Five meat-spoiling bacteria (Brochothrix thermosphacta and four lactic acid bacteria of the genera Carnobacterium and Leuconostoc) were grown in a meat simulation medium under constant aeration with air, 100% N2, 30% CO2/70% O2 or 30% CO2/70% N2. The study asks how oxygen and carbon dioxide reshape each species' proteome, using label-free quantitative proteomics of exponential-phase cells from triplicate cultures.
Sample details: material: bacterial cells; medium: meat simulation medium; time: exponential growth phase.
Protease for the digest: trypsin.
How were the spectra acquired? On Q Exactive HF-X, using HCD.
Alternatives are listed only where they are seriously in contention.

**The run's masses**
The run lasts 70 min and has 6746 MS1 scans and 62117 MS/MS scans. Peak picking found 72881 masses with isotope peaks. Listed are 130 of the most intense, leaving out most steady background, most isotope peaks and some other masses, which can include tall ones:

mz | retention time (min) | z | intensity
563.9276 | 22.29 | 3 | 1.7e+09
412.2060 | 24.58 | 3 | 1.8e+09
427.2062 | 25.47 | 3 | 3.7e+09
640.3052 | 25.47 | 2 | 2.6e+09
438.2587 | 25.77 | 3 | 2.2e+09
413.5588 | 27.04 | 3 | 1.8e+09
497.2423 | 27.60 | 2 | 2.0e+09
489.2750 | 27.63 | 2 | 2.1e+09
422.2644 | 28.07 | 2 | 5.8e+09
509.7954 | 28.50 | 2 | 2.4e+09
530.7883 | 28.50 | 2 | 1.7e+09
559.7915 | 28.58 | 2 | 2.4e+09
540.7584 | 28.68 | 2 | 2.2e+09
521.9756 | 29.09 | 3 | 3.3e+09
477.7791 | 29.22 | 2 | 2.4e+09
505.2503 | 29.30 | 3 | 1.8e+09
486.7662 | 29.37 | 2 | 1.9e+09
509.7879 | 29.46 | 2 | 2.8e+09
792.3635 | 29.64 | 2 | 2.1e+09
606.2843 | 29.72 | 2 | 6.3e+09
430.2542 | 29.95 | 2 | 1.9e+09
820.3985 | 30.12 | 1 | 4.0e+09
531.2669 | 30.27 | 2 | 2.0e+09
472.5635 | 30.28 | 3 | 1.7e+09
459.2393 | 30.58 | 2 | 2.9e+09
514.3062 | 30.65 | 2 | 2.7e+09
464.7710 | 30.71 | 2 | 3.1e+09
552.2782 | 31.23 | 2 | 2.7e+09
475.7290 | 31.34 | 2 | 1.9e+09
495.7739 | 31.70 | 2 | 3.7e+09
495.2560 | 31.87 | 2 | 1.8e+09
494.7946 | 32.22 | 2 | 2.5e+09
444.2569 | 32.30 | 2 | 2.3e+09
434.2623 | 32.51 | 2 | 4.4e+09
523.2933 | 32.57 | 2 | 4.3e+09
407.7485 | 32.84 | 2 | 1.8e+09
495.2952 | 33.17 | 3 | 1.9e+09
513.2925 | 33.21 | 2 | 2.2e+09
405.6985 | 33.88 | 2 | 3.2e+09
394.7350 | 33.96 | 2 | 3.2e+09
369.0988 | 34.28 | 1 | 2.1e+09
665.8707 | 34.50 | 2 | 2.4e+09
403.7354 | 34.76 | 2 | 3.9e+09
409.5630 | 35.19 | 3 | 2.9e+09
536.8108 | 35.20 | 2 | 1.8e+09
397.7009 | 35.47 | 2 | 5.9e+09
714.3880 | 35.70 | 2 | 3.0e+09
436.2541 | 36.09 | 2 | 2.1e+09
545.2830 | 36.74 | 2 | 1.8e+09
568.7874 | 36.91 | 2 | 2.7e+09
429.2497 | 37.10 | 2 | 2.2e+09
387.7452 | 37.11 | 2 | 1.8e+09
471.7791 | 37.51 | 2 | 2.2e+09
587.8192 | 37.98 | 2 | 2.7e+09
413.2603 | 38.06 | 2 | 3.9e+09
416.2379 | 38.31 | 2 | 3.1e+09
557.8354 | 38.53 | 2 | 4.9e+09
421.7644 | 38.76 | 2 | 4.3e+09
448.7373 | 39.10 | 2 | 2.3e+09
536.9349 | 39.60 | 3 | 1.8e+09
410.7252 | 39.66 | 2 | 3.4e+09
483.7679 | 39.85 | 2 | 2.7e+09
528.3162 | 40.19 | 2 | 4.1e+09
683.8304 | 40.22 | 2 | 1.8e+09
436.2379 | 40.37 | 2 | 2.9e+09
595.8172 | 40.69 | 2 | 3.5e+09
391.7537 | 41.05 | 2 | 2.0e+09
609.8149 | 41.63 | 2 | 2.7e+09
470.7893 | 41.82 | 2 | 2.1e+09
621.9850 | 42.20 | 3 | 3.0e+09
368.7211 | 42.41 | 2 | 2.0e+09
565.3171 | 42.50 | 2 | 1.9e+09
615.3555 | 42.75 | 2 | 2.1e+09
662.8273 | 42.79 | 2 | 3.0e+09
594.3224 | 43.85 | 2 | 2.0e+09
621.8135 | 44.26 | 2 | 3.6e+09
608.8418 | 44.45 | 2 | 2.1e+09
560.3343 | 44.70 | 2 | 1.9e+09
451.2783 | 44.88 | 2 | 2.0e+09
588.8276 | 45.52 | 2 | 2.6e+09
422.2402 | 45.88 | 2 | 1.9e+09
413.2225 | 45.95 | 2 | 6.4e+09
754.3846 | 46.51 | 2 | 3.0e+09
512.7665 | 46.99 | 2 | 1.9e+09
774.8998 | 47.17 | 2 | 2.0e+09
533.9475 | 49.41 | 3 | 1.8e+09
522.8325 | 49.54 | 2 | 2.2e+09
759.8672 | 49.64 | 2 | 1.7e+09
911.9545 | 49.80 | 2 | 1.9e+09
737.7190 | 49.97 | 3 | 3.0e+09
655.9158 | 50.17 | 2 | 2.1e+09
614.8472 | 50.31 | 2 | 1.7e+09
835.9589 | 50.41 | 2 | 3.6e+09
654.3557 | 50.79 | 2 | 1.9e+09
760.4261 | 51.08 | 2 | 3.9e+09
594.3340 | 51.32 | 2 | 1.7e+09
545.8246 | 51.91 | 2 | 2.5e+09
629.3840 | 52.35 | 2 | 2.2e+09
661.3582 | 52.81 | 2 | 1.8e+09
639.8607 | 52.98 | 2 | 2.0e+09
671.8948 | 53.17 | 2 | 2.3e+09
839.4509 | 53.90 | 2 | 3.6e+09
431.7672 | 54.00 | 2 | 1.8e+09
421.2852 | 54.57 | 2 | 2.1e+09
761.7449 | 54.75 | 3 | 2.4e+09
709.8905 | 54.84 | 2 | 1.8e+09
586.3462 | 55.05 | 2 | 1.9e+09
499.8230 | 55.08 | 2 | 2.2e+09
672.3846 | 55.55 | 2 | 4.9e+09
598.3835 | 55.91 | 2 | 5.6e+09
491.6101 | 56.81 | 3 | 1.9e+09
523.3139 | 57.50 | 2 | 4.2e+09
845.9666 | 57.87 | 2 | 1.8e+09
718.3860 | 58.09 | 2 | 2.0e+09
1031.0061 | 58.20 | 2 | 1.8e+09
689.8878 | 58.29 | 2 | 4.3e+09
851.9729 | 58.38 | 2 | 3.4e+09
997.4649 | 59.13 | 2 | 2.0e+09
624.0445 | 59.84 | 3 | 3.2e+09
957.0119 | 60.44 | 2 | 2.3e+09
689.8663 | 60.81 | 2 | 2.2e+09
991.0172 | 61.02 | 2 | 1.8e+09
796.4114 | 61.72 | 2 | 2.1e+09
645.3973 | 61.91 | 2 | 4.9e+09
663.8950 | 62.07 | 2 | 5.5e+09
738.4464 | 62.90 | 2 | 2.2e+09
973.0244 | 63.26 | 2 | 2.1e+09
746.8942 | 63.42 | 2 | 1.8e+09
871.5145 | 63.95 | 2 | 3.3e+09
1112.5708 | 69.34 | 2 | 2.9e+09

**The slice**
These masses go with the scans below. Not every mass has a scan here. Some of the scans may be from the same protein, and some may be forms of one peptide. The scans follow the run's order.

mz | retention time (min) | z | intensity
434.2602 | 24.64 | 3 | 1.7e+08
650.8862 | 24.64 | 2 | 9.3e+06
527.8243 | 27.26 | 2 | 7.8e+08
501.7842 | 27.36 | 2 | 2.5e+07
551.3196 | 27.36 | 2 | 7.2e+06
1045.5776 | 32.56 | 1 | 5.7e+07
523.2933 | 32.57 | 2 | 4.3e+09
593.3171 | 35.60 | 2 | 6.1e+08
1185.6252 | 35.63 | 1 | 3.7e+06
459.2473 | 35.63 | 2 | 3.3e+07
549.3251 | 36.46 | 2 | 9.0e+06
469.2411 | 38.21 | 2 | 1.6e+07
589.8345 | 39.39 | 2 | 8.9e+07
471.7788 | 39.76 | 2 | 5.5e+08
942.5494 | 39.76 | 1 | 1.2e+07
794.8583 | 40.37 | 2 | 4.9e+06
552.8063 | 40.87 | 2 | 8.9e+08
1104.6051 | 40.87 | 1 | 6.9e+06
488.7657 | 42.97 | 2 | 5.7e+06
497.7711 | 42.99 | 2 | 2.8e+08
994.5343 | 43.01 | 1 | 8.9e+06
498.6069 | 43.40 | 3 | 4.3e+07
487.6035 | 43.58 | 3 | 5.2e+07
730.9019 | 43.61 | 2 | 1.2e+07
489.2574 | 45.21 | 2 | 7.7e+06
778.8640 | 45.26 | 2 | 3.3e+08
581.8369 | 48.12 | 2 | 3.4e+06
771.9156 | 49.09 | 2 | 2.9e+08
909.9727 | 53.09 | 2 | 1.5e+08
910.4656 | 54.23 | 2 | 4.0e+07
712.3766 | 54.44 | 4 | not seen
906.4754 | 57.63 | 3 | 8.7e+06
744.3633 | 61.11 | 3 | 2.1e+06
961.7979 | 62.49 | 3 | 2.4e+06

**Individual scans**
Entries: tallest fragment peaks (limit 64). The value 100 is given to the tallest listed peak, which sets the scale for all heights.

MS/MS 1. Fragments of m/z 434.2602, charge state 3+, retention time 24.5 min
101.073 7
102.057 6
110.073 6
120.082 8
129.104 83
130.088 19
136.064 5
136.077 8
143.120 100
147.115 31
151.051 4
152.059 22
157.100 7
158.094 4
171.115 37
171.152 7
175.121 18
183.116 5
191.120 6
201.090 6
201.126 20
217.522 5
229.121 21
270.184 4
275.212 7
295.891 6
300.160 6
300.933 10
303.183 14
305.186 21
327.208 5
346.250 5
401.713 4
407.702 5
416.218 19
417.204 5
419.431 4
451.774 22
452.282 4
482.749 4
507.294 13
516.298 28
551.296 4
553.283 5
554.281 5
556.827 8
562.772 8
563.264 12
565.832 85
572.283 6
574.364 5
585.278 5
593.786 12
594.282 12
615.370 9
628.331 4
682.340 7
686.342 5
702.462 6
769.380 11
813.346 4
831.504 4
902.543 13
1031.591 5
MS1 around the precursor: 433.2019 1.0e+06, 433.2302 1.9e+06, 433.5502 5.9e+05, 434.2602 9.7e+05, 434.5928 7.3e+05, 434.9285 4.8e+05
Peak labels:
102.057,imm E
129.104,y1-H2O+
130.088,y1-NH3+
143.120,a2+
147.115,y1+
171.115,b2+
201.090,int. EA
201.126,int. VE-CO
229.121,int. VE
270.184,b3+
275.212,y2+
300.160,int. VEA
346.250,y3+
451.774,y8++
507.294,y9-H2O++
516.298,y9++
556.827,y10-H2O++
565.832,y10++
574.364,y5+
615.370,y11++
702.462,y6+
831.504,y7+
902.543,y8+
1031.591,y9+
Shortlist: {"AVVEAEKEVAKK": "firm"}
Source protein: 30S ribosomal protein S1 (CKN69_10465, A0A7Z8CXC2)

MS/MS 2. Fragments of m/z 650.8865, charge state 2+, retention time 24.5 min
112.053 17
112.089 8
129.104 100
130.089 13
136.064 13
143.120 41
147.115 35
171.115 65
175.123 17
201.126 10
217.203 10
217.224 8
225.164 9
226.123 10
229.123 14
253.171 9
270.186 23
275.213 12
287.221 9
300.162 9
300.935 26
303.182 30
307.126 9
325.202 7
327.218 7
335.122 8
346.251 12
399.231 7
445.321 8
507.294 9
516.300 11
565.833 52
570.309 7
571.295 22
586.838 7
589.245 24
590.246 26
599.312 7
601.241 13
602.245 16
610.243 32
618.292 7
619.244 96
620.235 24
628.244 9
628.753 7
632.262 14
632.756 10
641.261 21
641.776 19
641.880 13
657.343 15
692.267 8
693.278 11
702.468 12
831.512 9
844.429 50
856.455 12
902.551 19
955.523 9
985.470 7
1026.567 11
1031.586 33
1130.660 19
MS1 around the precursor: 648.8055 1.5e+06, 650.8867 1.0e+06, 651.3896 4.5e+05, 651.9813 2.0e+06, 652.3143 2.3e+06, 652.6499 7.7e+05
Same neutral mass as scan 1, in a different charge state and at about the same time. The peaks in common include that scan's y2+, y3+, y6+, y7+, y8+, y9+, y9++ and y10++.
Peak labels:
129.104,y1-H2O+
130.089,y1-NH3+
143.120,a2+
147.115,y1+
171.115,b2+
270.186,b3+
275.213,y2+
300.162,int. VEA
346.251,y3+
399.231,b4+
445.321,y4+
507.294,y9-H2O++
516.300,y9++
565.833,y10++
599.312,b6+
641.880,parent-H2O++
702.468,y6+
831.512,y7+
856.455,b8+
902.551,y8+
955.523,b9+
1026.567,b10+
1031.586,y9+
1130.660,y10+
Shortlist: {"AVVEAEKEVAKK": "firm"}
Source protein: 30S ribosomal protein S1 (CKN69_10465, A0A7Z8CXC2)

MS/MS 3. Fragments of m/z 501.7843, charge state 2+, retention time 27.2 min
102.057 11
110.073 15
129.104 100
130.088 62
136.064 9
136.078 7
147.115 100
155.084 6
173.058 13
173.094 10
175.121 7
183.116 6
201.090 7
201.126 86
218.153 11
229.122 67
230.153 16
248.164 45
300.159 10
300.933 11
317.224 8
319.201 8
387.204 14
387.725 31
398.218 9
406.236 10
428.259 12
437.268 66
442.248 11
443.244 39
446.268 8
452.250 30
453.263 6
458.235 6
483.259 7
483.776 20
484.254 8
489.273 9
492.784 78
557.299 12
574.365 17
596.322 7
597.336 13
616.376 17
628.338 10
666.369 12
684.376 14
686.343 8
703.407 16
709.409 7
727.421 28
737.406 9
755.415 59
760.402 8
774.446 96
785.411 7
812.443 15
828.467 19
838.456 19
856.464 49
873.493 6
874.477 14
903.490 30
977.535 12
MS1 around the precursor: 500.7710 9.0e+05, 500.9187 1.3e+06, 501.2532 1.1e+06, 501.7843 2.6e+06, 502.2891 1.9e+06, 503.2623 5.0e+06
Peak labels:
102.057,imm E
129.104,y1-H2O+
130.088,y1-NH3+
147.115,y1+
173.094,int. EA-CO
201.090,int. EA
201.126,a2+
218.153,y2+
229.122,b2+
300.159,b3+
317.224,y3+
387.725,y7++
428.259,y4-H2O+
443.244,y8-H2O++
446.268,y4+
452.250,y8++
492.784,parent-H2O++
557.299,b5+
574.365,y5+
686.343,b6+
703.407,y6+
774.446,y7+
785.411,b7+
903.490,y8+
Shortlist: {"VEAEKEVAK": "firm"}
Source protein: 30S ribosomal protein S1 (CKN69_10465, A0A7Z8CXC2)

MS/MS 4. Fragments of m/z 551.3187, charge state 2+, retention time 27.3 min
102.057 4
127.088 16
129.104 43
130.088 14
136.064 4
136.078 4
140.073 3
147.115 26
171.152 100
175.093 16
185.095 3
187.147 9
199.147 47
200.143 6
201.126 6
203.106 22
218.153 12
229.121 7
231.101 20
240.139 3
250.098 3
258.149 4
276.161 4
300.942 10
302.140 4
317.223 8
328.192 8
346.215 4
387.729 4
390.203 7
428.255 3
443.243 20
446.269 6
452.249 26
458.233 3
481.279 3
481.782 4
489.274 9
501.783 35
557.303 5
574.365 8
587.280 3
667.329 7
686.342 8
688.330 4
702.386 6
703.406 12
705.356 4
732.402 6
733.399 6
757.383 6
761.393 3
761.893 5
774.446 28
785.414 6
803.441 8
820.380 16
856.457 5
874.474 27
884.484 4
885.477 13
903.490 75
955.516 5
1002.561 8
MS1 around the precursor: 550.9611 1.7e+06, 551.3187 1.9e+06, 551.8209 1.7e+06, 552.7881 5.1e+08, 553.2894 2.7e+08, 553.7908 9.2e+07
Compared with scan 3, the neutral mass is about 99.07 Da heavier. The two peak together, so the shorter may have broken off the longer in the ion source. The peaks in common include scan 3's y3+, y4+, y5+, y6+, y7+, y7++, y8+ and y8++. Shifted by that mass: that scan's b2+ to 328.192 (b3+ here), b6+ to 785.414 (b7+ here), b7+ to 884.484 (b8+ here).
Peak labels:
102.057,imm E
129.104,y1-H2O+
130.088,y1-NH3+
147.115,y1+
171.152,a2+
199.147,b2+
200.143,y2-H2O+
201.126,y2-NH3+
218.153,y2+
229.121,int. VE
240.139,int. EK-H2O
258.149,int. EK
317.223,y3+
328.192,b3+
387.729,y7++
428.255,y4-H2O+
443.243,y8-H2O++
446.269,y4+
452.249,y8++
458.233,int. EAEK
501.783,y9++
574.365,y5+
703.406,y6+
774.446,y7+
785.414,b7+
884.484,b8+
885.477,y8-H2O+
903.490,y8+
955.516,b9+
1002.561,y9+
Shortlist: {"VVEAEKEVAK": "firm"}
Source protein: 30S ribosomal protein S1 (CKN69_10465, A0A7Z8CXC2)

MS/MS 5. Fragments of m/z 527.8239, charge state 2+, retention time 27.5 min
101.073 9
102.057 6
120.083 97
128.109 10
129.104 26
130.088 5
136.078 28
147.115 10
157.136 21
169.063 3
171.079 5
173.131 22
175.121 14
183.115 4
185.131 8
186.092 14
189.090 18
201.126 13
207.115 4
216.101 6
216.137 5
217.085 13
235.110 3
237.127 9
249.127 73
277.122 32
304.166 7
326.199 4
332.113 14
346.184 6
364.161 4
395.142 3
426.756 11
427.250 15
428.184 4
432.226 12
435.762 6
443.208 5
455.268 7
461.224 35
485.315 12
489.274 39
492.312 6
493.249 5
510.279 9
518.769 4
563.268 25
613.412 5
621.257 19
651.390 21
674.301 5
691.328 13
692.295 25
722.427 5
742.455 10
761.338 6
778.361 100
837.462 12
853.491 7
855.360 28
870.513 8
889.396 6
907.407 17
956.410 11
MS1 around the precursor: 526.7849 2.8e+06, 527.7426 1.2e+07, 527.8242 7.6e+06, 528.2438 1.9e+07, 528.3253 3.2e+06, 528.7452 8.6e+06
Peak labels:
101.073,imm Q
102.057,imm E
129.104,y1-H2O+
130.088,y1-NH3+
147.115,y1+
157.136,a2+
185.131,b2+
426.756,y8-H2O++
427.250,y8-NH3++
435.762,y8++
485.315,y5+
613.412,y6+
742.455,y7+
853.491,y8-NH3+
870.513,y8+
Shortlist: {"ALQEKPAGLK": "good"}
Source protein: 30S ribosomal protein S1 (CKN69_10465, A0A7Z8CXC2)

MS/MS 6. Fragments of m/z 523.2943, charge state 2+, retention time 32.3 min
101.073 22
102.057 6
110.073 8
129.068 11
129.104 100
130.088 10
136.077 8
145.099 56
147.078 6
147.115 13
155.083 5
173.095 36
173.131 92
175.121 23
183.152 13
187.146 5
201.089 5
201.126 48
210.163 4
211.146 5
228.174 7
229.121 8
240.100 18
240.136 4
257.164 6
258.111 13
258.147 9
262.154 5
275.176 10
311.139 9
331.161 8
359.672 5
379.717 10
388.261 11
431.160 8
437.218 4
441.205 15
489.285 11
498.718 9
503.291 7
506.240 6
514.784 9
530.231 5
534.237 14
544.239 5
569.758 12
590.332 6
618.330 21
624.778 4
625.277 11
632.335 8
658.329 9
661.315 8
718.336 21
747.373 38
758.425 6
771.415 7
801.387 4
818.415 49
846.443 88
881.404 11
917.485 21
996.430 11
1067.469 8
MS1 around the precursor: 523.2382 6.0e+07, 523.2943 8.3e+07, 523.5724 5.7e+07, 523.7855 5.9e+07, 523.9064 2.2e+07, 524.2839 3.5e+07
Peak labels:
101.073,imm Q
102.057,imm E
129.104,y1-H2O+
130.088,y1-NH3+
147.115,y1+
210.163,b2-H2O+
211.146,b2-NH3+
228.174,b2+
257.164,y2-H2O+
258.147,y2-NH3+
275.176,y2+
388.261,y3+
503.291,y4+
514.784,parent-NH3++
632.335,y5+
658.329,b5+
771.415,b6+
801.387,y6-NH3+
818.415,y6+
917.485,y7+
Shortlist: {"KVWEDIQK": "firm"}
Source protein: 30S ribosomal protein S1 (CKN69_10465, A0A7Z8CXC2)
Probable co-eluting peptide: TAEQAADYGHSFDR/3 at m/z 523.24, with b2+ 173.095, y1+ 175.121, y3+ 437.218, y5+ 661.315, y6+ 718.336, y7+ 881.404, y8+ 996.430, y9+ 1067.469

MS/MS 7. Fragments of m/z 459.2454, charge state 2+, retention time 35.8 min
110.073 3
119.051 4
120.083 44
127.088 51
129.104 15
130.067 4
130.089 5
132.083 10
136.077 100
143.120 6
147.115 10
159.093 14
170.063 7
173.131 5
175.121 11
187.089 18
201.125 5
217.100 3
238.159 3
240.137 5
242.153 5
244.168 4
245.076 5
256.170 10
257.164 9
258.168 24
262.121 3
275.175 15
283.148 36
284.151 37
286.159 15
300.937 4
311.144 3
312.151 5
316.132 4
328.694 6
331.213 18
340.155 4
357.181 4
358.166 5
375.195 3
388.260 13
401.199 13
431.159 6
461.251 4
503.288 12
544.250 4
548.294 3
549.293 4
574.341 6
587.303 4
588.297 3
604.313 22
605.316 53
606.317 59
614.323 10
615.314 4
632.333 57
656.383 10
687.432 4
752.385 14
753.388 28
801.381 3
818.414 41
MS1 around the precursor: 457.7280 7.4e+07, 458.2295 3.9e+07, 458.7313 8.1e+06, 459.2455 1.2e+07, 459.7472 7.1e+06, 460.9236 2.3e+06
Relative to scan 6, this peptide measures about 128.10 Da lighter. Recurring here: scan 6's y1+, y2+, y3+, y4+, y5+ and y6+.
Peak labels:
129.104,y1-H2O+
130.089,y1-NH3+
147.115,y1+
159.093,imm W
257.164,y2-H2O+
275.175,y2+
286.159,b2+
340.155,int. EDI-H2O
357.181,int. DIQ
358.166,int. EDI
388.260,y3+
401.199,y6-NH3++
431.159,int. WED
503.288,y4+
544.250,int. WEDI
614.323,y5-H2O+
632.333,y5+
801.381,y6-NH3+
818.414,y6+
Shortlist: {"VWEDIQK": "firm"}
Source protein: 30S ribosomal protein S1 (CKN69_10465, A0A7Z8CXC2)

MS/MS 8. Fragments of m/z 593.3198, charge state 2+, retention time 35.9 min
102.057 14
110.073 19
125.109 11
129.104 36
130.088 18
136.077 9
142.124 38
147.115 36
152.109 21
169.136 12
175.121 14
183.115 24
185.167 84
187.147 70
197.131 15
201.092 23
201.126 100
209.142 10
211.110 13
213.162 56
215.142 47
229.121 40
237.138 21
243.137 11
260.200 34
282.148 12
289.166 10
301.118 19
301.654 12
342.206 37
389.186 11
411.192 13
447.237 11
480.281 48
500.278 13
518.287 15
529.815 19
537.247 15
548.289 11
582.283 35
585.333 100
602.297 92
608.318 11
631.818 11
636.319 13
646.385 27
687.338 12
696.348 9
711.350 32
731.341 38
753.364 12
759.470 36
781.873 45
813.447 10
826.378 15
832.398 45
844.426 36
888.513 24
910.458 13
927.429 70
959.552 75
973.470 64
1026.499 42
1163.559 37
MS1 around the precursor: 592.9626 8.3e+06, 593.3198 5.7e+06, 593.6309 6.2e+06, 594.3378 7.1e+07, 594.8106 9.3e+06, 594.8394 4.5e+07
Peak labels:
102.057,imm E
175.121,y1+
185.167,a2+
213.162,b2+
289.166,y2+
301.654,y5++
342.206,b3+
602.297,y5+
731.341,y6+
844.426,y7+
973.470,y8+
Shortlist: {"IVEIEPSENR": "firm"}
Source protein: 30S ribosomal protein S1 (CKN69_10465, A0A7Z8CXC2)

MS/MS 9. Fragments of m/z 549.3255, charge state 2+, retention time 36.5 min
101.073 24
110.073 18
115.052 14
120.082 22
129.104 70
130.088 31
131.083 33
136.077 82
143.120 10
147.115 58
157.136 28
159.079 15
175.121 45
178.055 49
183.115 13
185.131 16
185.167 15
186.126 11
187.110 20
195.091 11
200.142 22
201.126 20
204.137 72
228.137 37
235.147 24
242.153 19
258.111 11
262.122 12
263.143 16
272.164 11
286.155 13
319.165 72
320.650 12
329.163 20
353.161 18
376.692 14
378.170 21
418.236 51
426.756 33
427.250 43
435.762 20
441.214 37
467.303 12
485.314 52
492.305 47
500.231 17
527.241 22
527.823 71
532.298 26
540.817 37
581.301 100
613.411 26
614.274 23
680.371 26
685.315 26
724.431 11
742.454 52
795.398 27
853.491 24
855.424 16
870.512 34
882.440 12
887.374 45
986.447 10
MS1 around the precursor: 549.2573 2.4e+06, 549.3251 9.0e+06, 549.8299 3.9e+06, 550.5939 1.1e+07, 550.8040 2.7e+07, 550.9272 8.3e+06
Compared with scan 5, the neutral mass is about 43.00 Da heavier. Shared peaks include that scan's y1+, y5+, y6+, y7+, y8+ and y8++. Shifted by that mass: scan 5's b2+ to 228.137.
Peak labels:
101.073,imm Q
115.052,b1+
129.104,y1-H2O+
130.088,y1-NH3+
147.115,y1+
200.142,a2+
228.137,b2+
242.153,int. AGL
426.756,y8-H2O++
427.250,y8-NH3++
435.762,y8++
485.314,y5+
492.305,y9++
540.817,parent-NH3++
613.411,y6+
742.454,y7+
853.491,y8-NH3+
870.512,y8+
Shortlist: {"[+43.0058]-ALQEKPAGLK": "fair", "[+43.0058]-ALQEKPALGK": "speculative"}
Source protein: 30S ribosomal protein S1 (CKN69_10465, A0A7Z8CXC2), if the peptide is right

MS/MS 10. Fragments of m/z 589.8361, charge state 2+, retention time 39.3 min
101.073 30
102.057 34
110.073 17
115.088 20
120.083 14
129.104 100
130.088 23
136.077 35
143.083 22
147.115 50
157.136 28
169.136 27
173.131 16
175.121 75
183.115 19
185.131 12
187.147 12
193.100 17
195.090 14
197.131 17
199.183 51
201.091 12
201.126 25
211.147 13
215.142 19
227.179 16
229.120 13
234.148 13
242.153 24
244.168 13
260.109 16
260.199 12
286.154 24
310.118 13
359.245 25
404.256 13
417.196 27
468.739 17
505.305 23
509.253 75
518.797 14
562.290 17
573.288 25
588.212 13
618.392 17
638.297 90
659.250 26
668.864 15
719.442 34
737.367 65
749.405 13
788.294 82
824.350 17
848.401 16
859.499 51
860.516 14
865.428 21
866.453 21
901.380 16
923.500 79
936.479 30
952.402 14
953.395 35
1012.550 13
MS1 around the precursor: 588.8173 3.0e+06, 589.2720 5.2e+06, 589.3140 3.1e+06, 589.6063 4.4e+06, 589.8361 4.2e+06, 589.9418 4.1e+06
Peak labels:
115.088,a2+
129.104,y1-H2O+
130.088,y1-NH3+
143.083,b2+
147.115,y1+
404.256,y4+
505.305,y5+
518.797,y10++
618.392,y6+
719.442,y7+
859.499,y9-CH4SO+
923.500,y9+
Shortlist: {"AAIGM[+15.9949]TLTGTVK": "firm"}
Source protein: 30S ribosomal protein S1 (CKN69_10465, A0A7Z8CXC2)
Probable co-eluting peptide: GHDYDAELQVEGYNR/3 at m/z 589.27, with y1+ 175.121, b2+ 195.090, b3+ 310.118, y4+ 509.253, b5+ 588.212, y5+ 638.297, b6+ 659.250, y6+ 737.367, b7+ 788.294, y7+ 865.428, b8+ 901.380

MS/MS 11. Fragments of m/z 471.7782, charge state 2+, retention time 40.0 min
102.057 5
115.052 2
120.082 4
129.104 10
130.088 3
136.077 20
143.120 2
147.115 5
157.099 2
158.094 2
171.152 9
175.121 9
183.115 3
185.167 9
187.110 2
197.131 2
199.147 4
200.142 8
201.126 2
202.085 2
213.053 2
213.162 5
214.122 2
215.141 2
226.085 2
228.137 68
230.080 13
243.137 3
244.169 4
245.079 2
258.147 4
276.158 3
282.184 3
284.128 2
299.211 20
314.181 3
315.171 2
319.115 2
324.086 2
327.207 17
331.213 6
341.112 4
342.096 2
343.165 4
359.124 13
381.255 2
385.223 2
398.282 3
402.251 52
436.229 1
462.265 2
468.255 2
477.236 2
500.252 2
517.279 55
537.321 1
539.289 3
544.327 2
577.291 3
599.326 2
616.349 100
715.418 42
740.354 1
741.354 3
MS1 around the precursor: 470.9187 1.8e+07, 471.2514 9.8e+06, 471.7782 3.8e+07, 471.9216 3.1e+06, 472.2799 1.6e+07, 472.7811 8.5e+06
Peak labels:
115.052,b2+
129.104,int. GV-CO
157.099,int. GV
158.094,y1-NH3+
171.152,int. VV-CO
175.121,y1+
185.167,int. LV-CO
199.147,int. VV
200.142,a3+
213.162,int. LV
228.137,b3+
299.211,a4+
327.207,b4+
331.213,y3+
343.165,int. VDAG
385.223,y4-NH3+
402.251,y4+
500.252,y5-NH3+
517.279,y5+
599.326,y6-NH3+
616.349,y6+
715.418,y7+
Shortlist: {"GGLVVDAGVR": "firm"}
Source protein: 30S ribosomal protein S1 (CKN69_10465, A0A7Z8CXC2)

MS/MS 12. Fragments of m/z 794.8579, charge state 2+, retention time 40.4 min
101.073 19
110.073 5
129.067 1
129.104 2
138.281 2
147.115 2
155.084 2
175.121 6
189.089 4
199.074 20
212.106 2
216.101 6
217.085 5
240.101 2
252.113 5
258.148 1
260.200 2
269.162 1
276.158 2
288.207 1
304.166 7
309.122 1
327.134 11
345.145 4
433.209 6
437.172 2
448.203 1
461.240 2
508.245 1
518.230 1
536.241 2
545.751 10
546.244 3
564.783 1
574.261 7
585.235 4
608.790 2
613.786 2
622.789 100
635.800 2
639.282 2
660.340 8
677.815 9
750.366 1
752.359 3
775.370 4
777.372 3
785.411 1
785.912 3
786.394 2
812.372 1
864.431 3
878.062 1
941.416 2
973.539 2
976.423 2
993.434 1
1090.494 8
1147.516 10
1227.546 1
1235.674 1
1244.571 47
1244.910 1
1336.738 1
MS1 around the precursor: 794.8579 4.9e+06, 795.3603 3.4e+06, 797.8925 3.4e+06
Peak labels:
101.073,imm Q
155.084,int. PG
175.121,y1+
189.089,a2+
199.074,b2-H2O+
217.085,b2+
304.166,y2+
327.134,b3-H2O+
345.145,b3+
433.209,y3+
545.751,y8++
574.261,y9++
585.235,int. PGPW[+31.9898]D
613.786,y10-H2O++
622.789,y10++
660.340,y5+
677.815,y11-H2O++
775.370,y6+
993.434,y7+
1090.494,y8+
1147.516,y9+
1227.546,y10-NH3+
1244.571,y10+
Shortlist: {"DTQPGPW[+31.9898]DNIEER": "good"}
Source protein: 30S ribosomal protein S1 (CKN69_10465, A0A7Z8CXC2)

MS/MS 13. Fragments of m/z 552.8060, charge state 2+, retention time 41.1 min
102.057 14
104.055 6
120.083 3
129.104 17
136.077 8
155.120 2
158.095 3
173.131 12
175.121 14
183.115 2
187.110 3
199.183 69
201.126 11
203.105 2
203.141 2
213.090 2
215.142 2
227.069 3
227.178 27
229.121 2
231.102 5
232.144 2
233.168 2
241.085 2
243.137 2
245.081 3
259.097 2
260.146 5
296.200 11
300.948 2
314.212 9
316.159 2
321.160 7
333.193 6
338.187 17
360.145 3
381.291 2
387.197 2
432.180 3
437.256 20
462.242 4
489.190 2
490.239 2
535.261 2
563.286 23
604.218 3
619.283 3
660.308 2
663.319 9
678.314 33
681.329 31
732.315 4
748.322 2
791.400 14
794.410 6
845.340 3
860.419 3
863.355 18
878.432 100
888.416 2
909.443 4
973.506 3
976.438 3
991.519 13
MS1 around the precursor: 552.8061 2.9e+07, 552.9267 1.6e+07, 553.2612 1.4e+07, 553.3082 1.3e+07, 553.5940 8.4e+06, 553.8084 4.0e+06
Peak labels:
102.057,imm E
158.095,y1-NH3+
173.131,int. LS-CO
175.121,y1+
183.115,int. LS-H2O
199.183,a2+
201.126,int. LS
203.105,int. TE-CO
213.090,int. TE-H2O
227.178,b2+
229.121,int. ID
231.102,int. TE
232.144,y2+
296.200,b3-H2O+
314.212,b3+
333.193,y3+
387.197,y7-H2O++
563.286,y5+
660.308,y6-H2O+
678.314,y6+
791.400,y7+
860.419,y8-H2O+
878.432,y8+
973.506,y9-H2O+
991.519,y9+
Shortlist: {"ILSIDTETGR": "firm"}
Source protein: 30S ribosomal protein S1 (CKN69_10465, A0A7Z8CXC2)

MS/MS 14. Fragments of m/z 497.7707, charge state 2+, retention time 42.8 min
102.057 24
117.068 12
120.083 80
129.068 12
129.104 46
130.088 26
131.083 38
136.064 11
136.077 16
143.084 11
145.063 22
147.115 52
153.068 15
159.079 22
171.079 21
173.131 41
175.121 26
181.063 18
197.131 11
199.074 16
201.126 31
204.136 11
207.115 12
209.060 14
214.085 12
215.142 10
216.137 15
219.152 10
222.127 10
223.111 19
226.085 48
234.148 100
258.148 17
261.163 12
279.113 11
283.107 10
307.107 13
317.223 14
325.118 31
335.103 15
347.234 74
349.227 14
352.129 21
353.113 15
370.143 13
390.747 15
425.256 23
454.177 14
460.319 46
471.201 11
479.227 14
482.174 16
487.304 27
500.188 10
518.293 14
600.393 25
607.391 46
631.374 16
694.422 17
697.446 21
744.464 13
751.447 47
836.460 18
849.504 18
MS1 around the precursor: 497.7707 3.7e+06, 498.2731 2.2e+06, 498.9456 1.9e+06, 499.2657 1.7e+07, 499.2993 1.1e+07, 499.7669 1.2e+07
Peak labels:
102.057,a1+
117.068,int. GS-CO
120.083,imm F
129.104,y1-H2O+
130.088,y1-NH3+
145.063,int. GS
147.115,y1+
173.131,int. LS-CO
201.126,int. LS
216.137,y2-H2O+
226.085,b2-H2O+
234.148,y2+
261.163,int. FL
283.107,b3-H2O+
347.234,y3+
370.143,b4-H2O+
460.319,y4+
607.391,y5+
694.422,y6+
751.447,y7+
Shortlist: {"ENGSFLLSK": "firm"}
Source protein: 30S ribosomal protein S1 (CKN69_10465, A0A7Z8CXC2)

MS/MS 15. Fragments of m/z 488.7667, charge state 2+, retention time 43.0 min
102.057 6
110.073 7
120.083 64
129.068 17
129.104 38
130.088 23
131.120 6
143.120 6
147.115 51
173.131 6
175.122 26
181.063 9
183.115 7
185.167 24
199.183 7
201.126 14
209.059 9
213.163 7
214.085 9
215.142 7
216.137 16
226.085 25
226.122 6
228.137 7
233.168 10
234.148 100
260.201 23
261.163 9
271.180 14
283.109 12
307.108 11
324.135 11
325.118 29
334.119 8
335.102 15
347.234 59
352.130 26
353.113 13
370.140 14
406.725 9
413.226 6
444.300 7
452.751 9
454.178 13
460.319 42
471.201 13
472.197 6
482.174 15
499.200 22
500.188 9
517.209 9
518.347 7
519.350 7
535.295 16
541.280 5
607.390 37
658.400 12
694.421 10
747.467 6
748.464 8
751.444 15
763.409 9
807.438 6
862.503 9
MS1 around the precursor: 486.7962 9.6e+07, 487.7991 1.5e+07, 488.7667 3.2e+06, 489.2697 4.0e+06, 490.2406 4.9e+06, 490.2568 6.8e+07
Relative to scan 14, the neutral mass is about 18.01 Da lighter. Shared peaks include that scan's y1+, y2+, y3+, y4+, y5+, y6+ and y7+.
Peak labels:
102.057,imm E
120.083,imm F
129.104,y1-H2O+
130.088,y1-NH3+
147.115,y1+
173.131,int. LS-CO
183.115,int. LS-H2O
201.126,int. LS
209.059,b2-NH3+
216.137,y2-H2O+
226.085,b2+
233.168,int. FL-CO
234.148,y2+
261.163,int. FL
283.109,b3+
347.234,y3+
352.130,b4-H2O+
353.113,b4-NH3+
370.140,b4+
460.319,y4+
499.200,b5-H2O+
500.188,b5-NH3+
517.209,b5+
607.390,y5+
694.421,y6+
751.444,y7+
Shortlist: {"[-18.0106]-ENGSFLLSK": "fair"}
Source protein: 30S ribosomal protein S1 (CKN69_10465, A0A7Z8CXC2), if the peptide is right

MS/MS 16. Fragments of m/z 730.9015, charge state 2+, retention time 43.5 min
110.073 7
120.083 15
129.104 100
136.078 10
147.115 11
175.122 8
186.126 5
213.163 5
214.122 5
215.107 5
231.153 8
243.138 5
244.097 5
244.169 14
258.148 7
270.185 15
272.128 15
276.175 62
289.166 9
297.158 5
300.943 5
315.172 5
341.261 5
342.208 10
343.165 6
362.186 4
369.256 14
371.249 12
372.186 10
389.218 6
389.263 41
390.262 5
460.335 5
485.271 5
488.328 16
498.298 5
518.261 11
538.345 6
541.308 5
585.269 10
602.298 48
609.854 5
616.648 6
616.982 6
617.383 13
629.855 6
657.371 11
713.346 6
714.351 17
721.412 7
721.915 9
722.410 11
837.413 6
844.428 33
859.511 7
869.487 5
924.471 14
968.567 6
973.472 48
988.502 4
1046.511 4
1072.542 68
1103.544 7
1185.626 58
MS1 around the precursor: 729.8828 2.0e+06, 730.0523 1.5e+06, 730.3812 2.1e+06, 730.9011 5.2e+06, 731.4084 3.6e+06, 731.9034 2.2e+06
Against scan 8, the neutral mass is about 275.16 Da heavier. Shared peaks include that scan's y1+, y2+, y5+, y7+ and y8+. Moved by the same mass: that scan's b2+ to 488.328 (b4+ here).
Peak labels:
120.083,imm F
175.122,y1+
213.163,int. IV
243.138,int. EI
244.097,int. EN
276.175,b2+
289.166,y2+
341.261,int. KIV
342.208,int. IVE
371.249,b3-H2O+
389.263,b3+
460.335,a4+
488.328,b4+
585.269,y5-NH3+
602.298,y5+
657.371,y11++
844.428,y7+
859.511,b7+
973.472,y8+
1072.542,y9+
1185.626,y10+
Shortlist: {"FKIVEIEPSENR": "firm"}
Source protein: 30S ribosomal protein S1 (CKN69_10465, A0A7Z8CXC2)

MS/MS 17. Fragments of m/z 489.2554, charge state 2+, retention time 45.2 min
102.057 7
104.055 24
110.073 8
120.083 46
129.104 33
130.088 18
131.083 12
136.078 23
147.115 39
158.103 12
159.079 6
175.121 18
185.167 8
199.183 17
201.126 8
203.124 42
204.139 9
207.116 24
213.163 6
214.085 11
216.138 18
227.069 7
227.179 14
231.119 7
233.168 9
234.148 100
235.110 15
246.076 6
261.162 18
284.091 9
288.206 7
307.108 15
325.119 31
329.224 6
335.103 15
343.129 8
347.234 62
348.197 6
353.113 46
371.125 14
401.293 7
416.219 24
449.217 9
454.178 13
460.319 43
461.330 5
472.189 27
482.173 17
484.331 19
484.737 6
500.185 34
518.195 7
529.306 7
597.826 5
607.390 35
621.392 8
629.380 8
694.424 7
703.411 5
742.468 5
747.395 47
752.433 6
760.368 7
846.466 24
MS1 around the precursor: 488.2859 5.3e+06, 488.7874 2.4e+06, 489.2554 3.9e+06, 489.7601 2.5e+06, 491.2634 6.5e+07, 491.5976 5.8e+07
Relative to scan 14, this peptide measures about 17.03 Da lighter. The peaks in common include that scan's y1+, y2+, y3+, y4+, y5+ and y6+.
Peak labels:
102.057,a1+
120.083,imm F
129.104,y1-H2O+
130.088,y1-NH3+
147.115,y1+
199.183,int. LL-CO
201.126,int. LS
207.116,int. SF-CO
216.138,y2-H2O+
227.069,b2+
227.179,int. LL
233.168,int. FL-CO
234.148,y2+
235.110,int. SF
261.162,int. FL
284.091,b3+
329.224,y3-H2O+
343.129,a4+
347.234,y3+
348.197,int. SFL
353.113,b4-H2O+
371.125,b4+
416.219,y8-NH3++
460.319,y4+
500.185,b5-H2O+
518.195,b5+
607.390,y5+
694.424,y6+
Shortlist: {"EN[-17.0265]GSFLLSK": "fair"}
Source protein: 30S ribosomal protein S1 (CKN69_10465, A0A7Z8CXC2), if the peptide is right

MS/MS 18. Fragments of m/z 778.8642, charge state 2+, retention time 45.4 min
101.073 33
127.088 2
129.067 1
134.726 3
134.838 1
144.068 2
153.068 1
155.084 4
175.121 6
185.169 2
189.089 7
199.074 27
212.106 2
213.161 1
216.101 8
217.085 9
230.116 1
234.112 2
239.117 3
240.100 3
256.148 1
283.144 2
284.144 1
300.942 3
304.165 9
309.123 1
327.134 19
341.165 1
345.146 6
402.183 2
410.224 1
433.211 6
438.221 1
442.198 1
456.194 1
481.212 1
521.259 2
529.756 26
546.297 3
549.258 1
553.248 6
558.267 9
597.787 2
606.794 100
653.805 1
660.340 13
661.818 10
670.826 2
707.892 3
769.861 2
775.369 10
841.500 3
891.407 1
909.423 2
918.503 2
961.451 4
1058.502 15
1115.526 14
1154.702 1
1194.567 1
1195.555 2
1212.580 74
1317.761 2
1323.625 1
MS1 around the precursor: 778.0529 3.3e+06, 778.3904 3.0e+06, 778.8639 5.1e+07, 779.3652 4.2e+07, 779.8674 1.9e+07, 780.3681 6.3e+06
Compared with scan 12, this peptide measures about 31.99 Da lighter. Recurring here: that scan's b2+, b3+, y1+, y2+, y3+, y5+ and y6+. Shifted by that mass, divided by the ion's charge: scan 12's y7+ to 961.451, y8+ to 1058.502, y8++ to 529.756, y9+ to 1115.526, y9++ to 558.267.
Peak labels:
101.073,imm Q
127.088,int. PG-CO
155.084,int. PG
175.121,y1+
189.089,a2+
199.074,b2-H2O+
212.106,int. TQ-H2O
217.085,b2+
230.116,int. TQ
256.148,int. PW-CO
283.144,int. QPG
284.144,int. PW
304.165,y2+
327.134,b3-H2O+
341.165,int. GPW
345.146,b3+
433.211,y3+
438.221,int. PGPW
442.198,b4+
456.194,int. GPWD
481.212,b5-H2O+
529.756,y8++
546.297,y4+
549.258,y9-H2O++
553.248,int. PGPWD
558.267,y9++
597.787,y10-H2O++
606.794,y10++
660.340,y5+
661.818,y11-H2O++
670.826,y11++
769.861,parent-H2O++
775.369,y6+
961.451,y7+
1058.502,y8+
1115.526,y9+
1194.567,y10-H2O+
1195.555,y10-NH3+
1212.580,y10+
1323.625,y11-NH3+
Shortlist: {"DTQPGPWDNIEER": "firm"}
Source protein: 30S ribosomal protein S1 (CKN69_10465, A0A7Z8CXC2)
Probable co-eluting peptide: THYVTLPSQIIQR/2 at m/z 778.44, with b2+ 239.117, b3+ 402.183, y7+ 841.500, y10+ 1154.702, y11+ 1317.761

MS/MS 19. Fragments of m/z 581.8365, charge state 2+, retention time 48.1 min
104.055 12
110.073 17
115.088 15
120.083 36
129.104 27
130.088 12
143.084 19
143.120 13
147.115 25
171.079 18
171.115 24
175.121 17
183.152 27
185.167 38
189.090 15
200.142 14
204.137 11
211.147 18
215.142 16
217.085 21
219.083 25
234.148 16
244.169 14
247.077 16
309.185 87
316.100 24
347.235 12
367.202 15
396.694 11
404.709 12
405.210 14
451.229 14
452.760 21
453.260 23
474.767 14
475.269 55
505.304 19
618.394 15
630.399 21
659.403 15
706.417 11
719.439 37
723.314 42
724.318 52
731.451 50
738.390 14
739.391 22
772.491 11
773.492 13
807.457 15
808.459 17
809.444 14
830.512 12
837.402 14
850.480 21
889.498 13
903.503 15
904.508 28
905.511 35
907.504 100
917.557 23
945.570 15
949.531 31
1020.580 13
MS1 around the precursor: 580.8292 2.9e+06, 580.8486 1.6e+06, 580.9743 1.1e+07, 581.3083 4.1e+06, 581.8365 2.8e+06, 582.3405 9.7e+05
Relative to scan 10, this peptide measures about 16.00 Da lighter. Shared peaks include scan 10's b2+, y1+, y5+, y6+ and y7+. Shifted by that mass: that scan's y9+ to 907.504.
Peak labels:
104.055,imm M
115.088,a2+
129.104,y1-H2O+
130.088,y1-NH3+
143.084,b2+
147.115,y1+
347.235,y3+
505.304,y5+
618.394,y6+
719.439,y7+
850.480,y8+
889.498,y9-H2O+
907.504,y9+
1020.580,y10+
Shortlist: {"AAIGMTLTGTVK": "firm"}
Source protein: 30S ribosomal protein S1 (CKN69_10465, A0A7Z8CXC2)

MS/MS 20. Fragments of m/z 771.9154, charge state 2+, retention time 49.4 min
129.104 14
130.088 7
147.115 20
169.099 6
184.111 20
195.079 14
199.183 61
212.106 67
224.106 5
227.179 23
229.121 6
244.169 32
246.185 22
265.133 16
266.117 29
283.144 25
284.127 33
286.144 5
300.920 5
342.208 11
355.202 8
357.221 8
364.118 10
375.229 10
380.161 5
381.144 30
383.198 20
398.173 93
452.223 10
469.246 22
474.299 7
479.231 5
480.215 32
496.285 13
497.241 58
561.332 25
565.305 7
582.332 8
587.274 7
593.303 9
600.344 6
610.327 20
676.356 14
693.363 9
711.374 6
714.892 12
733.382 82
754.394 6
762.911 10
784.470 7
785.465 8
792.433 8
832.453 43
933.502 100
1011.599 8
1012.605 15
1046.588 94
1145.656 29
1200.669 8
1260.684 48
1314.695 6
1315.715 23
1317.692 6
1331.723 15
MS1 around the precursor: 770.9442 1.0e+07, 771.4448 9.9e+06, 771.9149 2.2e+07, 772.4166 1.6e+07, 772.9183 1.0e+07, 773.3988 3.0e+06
Peak labels:
129.104,y1-H2O+
130.088,y1-NH3+
147.115,y1+
169.099,int. PA
184.111,a2+
195.079,b2-NH3+
212.106,b2+
229.121,int. VE
246.185,y2+
265.133,b3-H2O+
266.117,b3-NH3+
283.144,b3+
284.127,int. PAD
286.144,int. ADV
357.221,y3-H2O+
375.229,y3+
380.161,b4-H2O+
381.144,b4-NH3+
383.198,int. PADV
398.173,b4+
469.246,a5+
474.299,y4+
479.231,b5-H2O+
480.215,b5-NH3+
496.285,int. PADVL
497.241,b5+
561.332,y5+
582.332,a6+
593.303,b6-NH3+
610.327,b6+
676.356,y6+
693.363,b7-H2O+
711.374,b7+
714.892,y14++
733.382,y7+
762.911,parent-H2O++
792.433,b8-H2O+
832.453,y8+
933.502,y9+
1046.588,y10+
1145.656,y11+
1260.684,y12+
1314.695,y13-NH3+
1331.723,y13+
Shortlist: {"NPADVLTVGDSVEVK": "firm"}
Source protein: 30S ribosomal protein S1 (CKN69_10465, A0A7Z8CXC2)
Probable co-eluting peptide: IIDSTGGLALQEVPK/2 at m/z 770.94, with b2+ 227.179, y2+ 244.169, b3+ 342.208, y5+ 600.344, y7+ 784.470, y10+ 1011.599

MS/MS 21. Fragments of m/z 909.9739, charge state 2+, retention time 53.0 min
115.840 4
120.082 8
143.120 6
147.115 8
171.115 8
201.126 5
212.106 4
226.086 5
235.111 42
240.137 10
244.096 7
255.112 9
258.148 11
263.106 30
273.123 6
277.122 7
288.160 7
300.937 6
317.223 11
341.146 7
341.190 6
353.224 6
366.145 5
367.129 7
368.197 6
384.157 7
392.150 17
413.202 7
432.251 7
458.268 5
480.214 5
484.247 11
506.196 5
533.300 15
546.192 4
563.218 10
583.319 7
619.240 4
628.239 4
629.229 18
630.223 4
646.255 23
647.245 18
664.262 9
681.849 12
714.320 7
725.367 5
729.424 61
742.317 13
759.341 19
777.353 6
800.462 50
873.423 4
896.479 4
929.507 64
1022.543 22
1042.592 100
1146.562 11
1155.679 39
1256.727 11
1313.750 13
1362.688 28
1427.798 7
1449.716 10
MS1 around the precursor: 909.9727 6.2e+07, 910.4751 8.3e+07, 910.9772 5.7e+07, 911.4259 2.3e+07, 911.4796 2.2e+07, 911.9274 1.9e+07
Peak labels:
120.082,imm F
143.120,int. AV-CO
147.115,y1+
171.115,int. AV
201.126,int. VT
226.086,int. EN-H2O
235.111,a2+
244.096,int. EN
255.112,int. NGT-H2O
263.106,b2+
273.123,int. NGT
277.122,int. FE
317.223,y3+
392.150,b3+
432.251,y4+
484.247,int. PVTDA
506.196,b4+
533.300,y5+
546.192,b5-NH3+
563.218,b5+
583.319,int. PVTDAV
646.255,b6-H2O+
647.245,b6-NH3+
664.262,b6+
729.424,y7+
759.341,b7-H2O+
777.353,b7+
800.462,y8+
929.507,y9+
1042.592,y10+
1155.679,y11+
1256.727,y12+
1313.750,y13+
1427.798,y14+
Shortlist: {"DFENGTIIEAPVTDAVK": "firm"}
Source protein: 30S ribosomal protein S1 (CKN69_10465, A0A7Z8CXC2)

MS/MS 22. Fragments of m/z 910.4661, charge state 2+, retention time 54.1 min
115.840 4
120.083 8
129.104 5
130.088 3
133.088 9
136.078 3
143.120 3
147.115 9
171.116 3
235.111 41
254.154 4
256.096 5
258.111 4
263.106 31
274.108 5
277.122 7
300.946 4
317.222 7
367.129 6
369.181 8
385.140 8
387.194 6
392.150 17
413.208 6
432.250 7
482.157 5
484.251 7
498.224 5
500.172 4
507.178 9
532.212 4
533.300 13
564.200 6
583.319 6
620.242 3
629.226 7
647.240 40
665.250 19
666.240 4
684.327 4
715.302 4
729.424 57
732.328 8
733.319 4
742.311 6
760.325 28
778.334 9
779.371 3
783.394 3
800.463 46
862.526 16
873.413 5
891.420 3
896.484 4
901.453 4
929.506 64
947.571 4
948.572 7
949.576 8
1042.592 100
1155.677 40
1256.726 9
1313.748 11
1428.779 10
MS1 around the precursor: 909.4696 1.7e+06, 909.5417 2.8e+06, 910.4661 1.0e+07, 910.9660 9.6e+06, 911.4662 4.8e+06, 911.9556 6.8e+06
Compared with scan 21, the neutral mass is about 0.98 Da heavier. Recurring here: scan 21's y5+, y7+, y8+, y9+, y10+, y11+, y12+ and y13+. Moved by the same mass: that scan's b4+ to 507.178, b5+ to 564.200, b6+ to 665.250, b7+ to 778.334, y14+ to 1428.779.
Peak labels:
120.083,imm F
129.104,y1-H2O+
130.088,y1-NH3+
143.120,int. AV-CO
147.115,y1+
171.116,int. AV
235.111,a2+
256.096,int. N[+0.9840]GT-H2O
263.106,b2+
274.108,int. N[+0.9840]GT
277.122,int. FE
317.222,y3+
387.194,int. N[+0.9840]GTI
392.150,b3+
413.208,int. PVTD
432.250,y4+
507.178,b4+
533.300,y5+
564.200,b5+
583.319,int. PVTDAV
647.240,b6-H2O+
665.250,b6+
729.424,y7+
760.325,b7-H2O+
778.334,b7+
800.463,y8+
873.413,b8-H2O+
891.420,b8+
901.453,parent-H2O++
929.506,y9+
1042.592,y10+
1155.677,y11+
1256.726,y12+
1313.748,y13+
1428.779,y14+
Shortlist: {"DFEN[+0.9840]GTIIEAPVTDAVK": "firm"}
Source protein: 30S ribosomal protein S1 (CKN69_10465, A0A7Z8CXC2)

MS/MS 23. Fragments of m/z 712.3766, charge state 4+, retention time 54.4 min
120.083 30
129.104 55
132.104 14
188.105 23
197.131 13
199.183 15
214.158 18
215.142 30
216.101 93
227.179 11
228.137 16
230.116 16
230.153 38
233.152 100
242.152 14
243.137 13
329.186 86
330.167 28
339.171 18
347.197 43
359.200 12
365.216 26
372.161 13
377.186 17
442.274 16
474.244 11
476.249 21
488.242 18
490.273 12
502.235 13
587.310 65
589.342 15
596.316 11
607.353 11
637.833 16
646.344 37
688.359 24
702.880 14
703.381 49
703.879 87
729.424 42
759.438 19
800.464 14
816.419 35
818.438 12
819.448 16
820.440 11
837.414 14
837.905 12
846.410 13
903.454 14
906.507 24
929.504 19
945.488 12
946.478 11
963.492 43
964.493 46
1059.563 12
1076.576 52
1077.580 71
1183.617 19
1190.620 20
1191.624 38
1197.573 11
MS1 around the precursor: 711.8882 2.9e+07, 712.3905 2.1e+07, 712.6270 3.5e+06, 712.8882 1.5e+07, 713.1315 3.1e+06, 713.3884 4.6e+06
Relative to scan 22, this peptide measures about 1026.56 Da heavier. The peaks in common include scan 22's y7+, y8+ and y9+.
Peak labels:
120.083,imm F
129.104,y1-H2O+
365.216,y7++
729.424,y7+
800.464,y8+
837.905,b14-NH3++
846.410,b14++
929.504,y9+
Shortlist: {"KVWEDIQKDFEN[+0.9840]GTIIEAPVTDAVK": "tentative"}
Source protein: 30S ribosomal protein S1 (CKN69_10465, A0A7Z8CXC2), if the peptide is right

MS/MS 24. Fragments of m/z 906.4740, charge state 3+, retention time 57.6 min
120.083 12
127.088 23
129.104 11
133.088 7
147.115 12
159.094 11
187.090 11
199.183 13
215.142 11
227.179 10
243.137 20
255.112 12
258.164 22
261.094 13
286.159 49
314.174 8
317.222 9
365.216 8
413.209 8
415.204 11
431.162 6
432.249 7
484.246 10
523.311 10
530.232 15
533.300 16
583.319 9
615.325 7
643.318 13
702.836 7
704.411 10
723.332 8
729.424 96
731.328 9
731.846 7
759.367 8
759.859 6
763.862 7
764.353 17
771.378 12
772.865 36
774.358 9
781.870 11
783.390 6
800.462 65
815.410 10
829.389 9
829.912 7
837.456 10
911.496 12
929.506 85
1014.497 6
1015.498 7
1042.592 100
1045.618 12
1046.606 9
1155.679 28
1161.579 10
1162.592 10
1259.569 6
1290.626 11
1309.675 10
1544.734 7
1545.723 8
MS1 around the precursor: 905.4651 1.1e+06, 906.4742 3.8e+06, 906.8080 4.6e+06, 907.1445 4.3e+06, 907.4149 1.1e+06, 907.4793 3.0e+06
Against scan 21, this peptide measures about 898.47 Da heavier. Shared peaks include scan 21's y3+, y4+, y5+, y7+, y8+, y9+, y10+ and y11+. Moved by the same mass: that scan's b2+ to 1161.579 (b9+ here), b3+ to 1290.626 (b10+ here).
Peak labels:
120.083,imm F
129.104,y1-H2O+
147.115,y1+
159.094,imm W
199.183,int. II-CO
215.142,int. TI
227.179,int. II
243.137,int. IE
258.164,a2+
286.159,b2+
314.174,int. IEA
317.222,y3+
365.216,y7++
413.209,int. PVTD
415.204,b3+
431.162,int. WED
432.249,y4+
484.246,int. PVTDA
530.232,b4+
533.300,y5+
583.319,int. PVTDAV
615.325,a5+
643.318,b5+
702.836,b11++
729.424,y7+
771.378,b6+
772.865,b13-H2O++
781.870,b13++
800.462,y8+
911.496,y9-H2O+
929.506,y9+
1014.497,b8+
1015.498,b8+ iso1
1042.592,y10+
1155.679,y11+
1161.579,b9+
1162.592,b9+ iso1
1290.626,b10+
1309.675,y23++
1544.734,b13-H2O+
Shortlist: {"VWEDIQKDFENGTIIEAPVTDAVK": "firm"}
Source protein: 30S ribosomal protein S1 (CKN69_10465, A0A7Z8CXC2)

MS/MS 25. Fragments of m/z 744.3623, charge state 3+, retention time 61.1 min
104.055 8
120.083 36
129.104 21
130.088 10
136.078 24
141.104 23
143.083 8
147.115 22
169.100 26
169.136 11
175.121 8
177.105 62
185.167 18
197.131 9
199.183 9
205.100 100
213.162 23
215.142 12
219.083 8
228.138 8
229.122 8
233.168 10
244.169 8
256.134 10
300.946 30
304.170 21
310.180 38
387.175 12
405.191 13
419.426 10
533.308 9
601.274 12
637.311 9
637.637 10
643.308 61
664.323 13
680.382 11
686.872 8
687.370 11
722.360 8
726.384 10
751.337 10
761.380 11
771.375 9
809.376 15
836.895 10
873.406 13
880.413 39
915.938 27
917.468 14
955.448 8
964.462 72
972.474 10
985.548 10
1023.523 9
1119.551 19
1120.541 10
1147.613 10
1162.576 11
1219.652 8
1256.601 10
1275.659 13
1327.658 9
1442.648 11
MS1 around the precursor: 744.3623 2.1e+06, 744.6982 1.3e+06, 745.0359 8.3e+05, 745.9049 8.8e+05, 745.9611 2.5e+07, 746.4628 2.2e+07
Peak labels:
104.055,imm M
120.083,imm F
129.104,y1-H2O+
130.088,y1-NH3+
136.078,imm Y
141.104,int. PA-CO
147.115,y1+
169.100,int. PA
169.136,int. VP-CO
177.105,a2+
197.131,int. VP
205.100,b2+
219.083,int. SM
256.134,int. PAS
304.170,b3+
310.180,y2+
387.175,int. PASM
601.274,int. PASMVD
643.308,y17+++
664.323,y11++
771.375,y13++
836.895,y14++
873.406,y7+
880.413,y15++
915.938,y16++
955.448,y8-NH3+
964.462,y17++
972.474,y8+
1119.551,y9+
1256.601,y10+
1327.658,y11+
1442.648,y12+
Shortlist: {"GFVPASMVDAHFVDDFSVYK": "firm"}
Source protein: 30S ribosomal protein S1 (CKN69_10465, A0A7Z8CXC2)

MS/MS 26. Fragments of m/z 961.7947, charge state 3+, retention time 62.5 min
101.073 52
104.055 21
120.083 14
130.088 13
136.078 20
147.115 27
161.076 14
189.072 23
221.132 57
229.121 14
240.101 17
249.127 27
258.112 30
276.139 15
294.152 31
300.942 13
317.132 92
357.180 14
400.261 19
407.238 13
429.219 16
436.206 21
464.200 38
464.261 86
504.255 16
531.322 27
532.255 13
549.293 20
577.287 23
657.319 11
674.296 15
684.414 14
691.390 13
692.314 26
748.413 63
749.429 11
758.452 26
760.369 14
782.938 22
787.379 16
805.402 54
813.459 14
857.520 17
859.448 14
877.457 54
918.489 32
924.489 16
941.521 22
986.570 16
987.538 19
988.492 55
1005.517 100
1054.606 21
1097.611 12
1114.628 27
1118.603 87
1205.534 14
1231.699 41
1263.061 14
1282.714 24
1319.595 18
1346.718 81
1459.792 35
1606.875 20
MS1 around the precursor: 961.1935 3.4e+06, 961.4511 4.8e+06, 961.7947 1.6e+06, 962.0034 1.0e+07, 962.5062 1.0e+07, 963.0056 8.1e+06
Peak labels:
101.073,a1+
104.055,imm M
130.088,y1-NH3+
147.115,y1+
240.101,b2-H2O+
258.112,b2+
357.180,b3+
531.322,y5+
758.452,y7+
857.520,y8+
986.570,y9+
988.492,y18-H2O++
1097.611,y10-NH3+
1114.628,y10+
1282.714,y12-H2O+
Shortlist: {"QEVEATETMMDAMNSVQEVNIGDIVK selected as M+2": "good", "QEVEATETMMDAMN[+0.9840]SVQEVNIGDIVK selected as M+1": "speculative"}
Source protein: 30S ribosomal protein S1 (CKN69_10465, A0A7Z8CXC2)

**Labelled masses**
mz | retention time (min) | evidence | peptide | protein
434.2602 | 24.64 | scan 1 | AVVEAEKEVAKK | 30S ribosomal protein S1 (A0A7Z8CXC2)
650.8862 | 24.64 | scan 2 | AVVEAEKEVAKK | 30S ribosomal protein S1 (A0A7Z8CXC2)
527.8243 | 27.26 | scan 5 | ALQEKPAGLK | 30S ribosomal protein S1 (A0A7Z8CXC2)
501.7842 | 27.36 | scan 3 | VEAEKEVAK | 30S ribosomal protein S1 (A0A7Z8CXC2)
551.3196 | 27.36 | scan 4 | VVEAEKEVAK | 30S ribosomal protein S1 (A0A7Z8CXC2)
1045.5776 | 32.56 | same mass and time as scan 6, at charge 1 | KVWEDIQK | 30S ribosomal protein S1 (A0A7Z8CXC2)
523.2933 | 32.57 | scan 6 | KVWEDIQK | 30S ribosomal protein S1 (A0A7Z8CXC2)
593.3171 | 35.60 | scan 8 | IVEIEPSENR | 30S ribosomal protein S1 (A0A7Z8CXC2)
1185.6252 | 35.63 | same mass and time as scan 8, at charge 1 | IVEIEPSENR | 30S ribosomal protein S1 (A0A7Z8CXC2)
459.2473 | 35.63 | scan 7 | VWEDIQK | 30S ribosomal protein S1 (A0A7Z8CXC2)
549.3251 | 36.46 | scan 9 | [+43.0058]-ALQEKPAGLK (uncertain) | 30S ribosomal protein S1 (A0A7Z8CXC2), if the peptide is right
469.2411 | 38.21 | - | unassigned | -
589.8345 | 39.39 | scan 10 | AAIGM[+15.9949]TLTGTVK | 30S ribosomal protein S1 (A0A7Z8CXC2)
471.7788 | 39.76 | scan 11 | GGLVVDAGVR | 30S ribosomal protein S1 (A0A7Z8CXC2)
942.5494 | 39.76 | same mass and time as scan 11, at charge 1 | GGLVVDAGVR | 30S ribosomal protein S1 (A0A7Z8CXC2)
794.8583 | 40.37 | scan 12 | DTQPGPW[+31.9898]DNIEER | 30S ribosomal protein S1 (A0A7Z8CXC2)
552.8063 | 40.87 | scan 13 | ILSIDTETGR | 30S ribosomal protein S1 (A0A7Z8CXC2)
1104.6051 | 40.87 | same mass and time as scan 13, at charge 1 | ILSIDTETGR | 30S ribosomal protein S1 (A0A7Z8CXC2)
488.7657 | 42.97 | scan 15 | [-18.0106]-ENGSFLLSK (uncertain) | 30S ribosomal protein S1 (A0A7Z8CXC2), if the peptide is right
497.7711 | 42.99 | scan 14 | ENGSFLLSK | 30S ribosomal protein S1 (A0A7Z8CXC2)
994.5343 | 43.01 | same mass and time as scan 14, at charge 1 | ENGSFLLSK | 30S ribosomal protein S1 (A0A7Z8CXC2)
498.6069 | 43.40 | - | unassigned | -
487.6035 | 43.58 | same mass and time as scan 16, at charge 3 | FKIVEIEPSENR | 30S ribosomal protein S1 (A0A7Z8CXC2)
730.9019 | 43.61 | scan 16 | FKIVEIEPSENR | 30S ribosomal protein S1 (A0A7Z8CXC2)
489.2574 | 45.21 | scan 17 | EN[-17.0265]GSFLLSK (uncertain) | 30S ribosomal protein S1 (A0A7Z8CXC2), if the peptide is right
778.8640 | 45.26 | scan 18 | DTQPGPWDNIEER | 30S ribosomal protein S1 (A0A7Z8CXC2)
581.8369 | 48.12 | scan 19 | AAIGMTLTGTVK | 30S ribosomal protein S1 (A0A7Z8CXC2)
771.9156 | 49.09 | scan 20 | NPADVLTVGDSVEVK | 30S ribosomal protein S1 (A0A7Z8CXC2)
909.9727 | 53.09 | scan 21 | DFENGTIIEAPVTDAVK | 30S ribosomal protein S1 (A0A7Z8CXC2)
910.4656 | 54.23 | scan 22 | DFEN[+0.9840]GTIIEAPVTDAVK | 30S ribosomal protein S1 (A0A7Z8CXC2)
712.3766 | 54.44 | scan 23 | KVWEDIQKDFEN[+0.9840]GTIIEAPVTDAVK (uncertain) | 30S ribosomal protein S1 (A0A7Z8CXC2), if the peptide is right
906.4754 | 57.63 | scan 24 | VWEDIQKDFENGTIIEAPVTDAVK | 30S ribosomal protein S1 (A0A7Z8CXC2)
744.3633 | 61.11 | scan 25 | GFVPASMVDAHFVDDFSVYK | 30S ribosomal protein S1 (A0A7Z8CXC2)
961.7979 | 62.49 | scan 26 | QEVEATETMMDAMNSVQEVNIGDIVK selected as M+2 | 30S ribosomal protein S1 (A0A7Z8CXC2)

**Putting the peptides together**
- Scans 1, 2, 3, 4, 5, 6, 7, 8, 10, 11, 12, 13, 14, 16, 18, 19, 20, 21, 22, 24, 25 and 26: 18 peptides of 30S ribosomal protein S1 (CKN69_10465, A0A7Z8CXC2). These scans cover residues 8-33, 93-101, 108-162, 168-179, 186-197, 244-268, 275-299 and 361-370 of its 406 residues. Scans 9, 15, 17 and 23 may belong here too.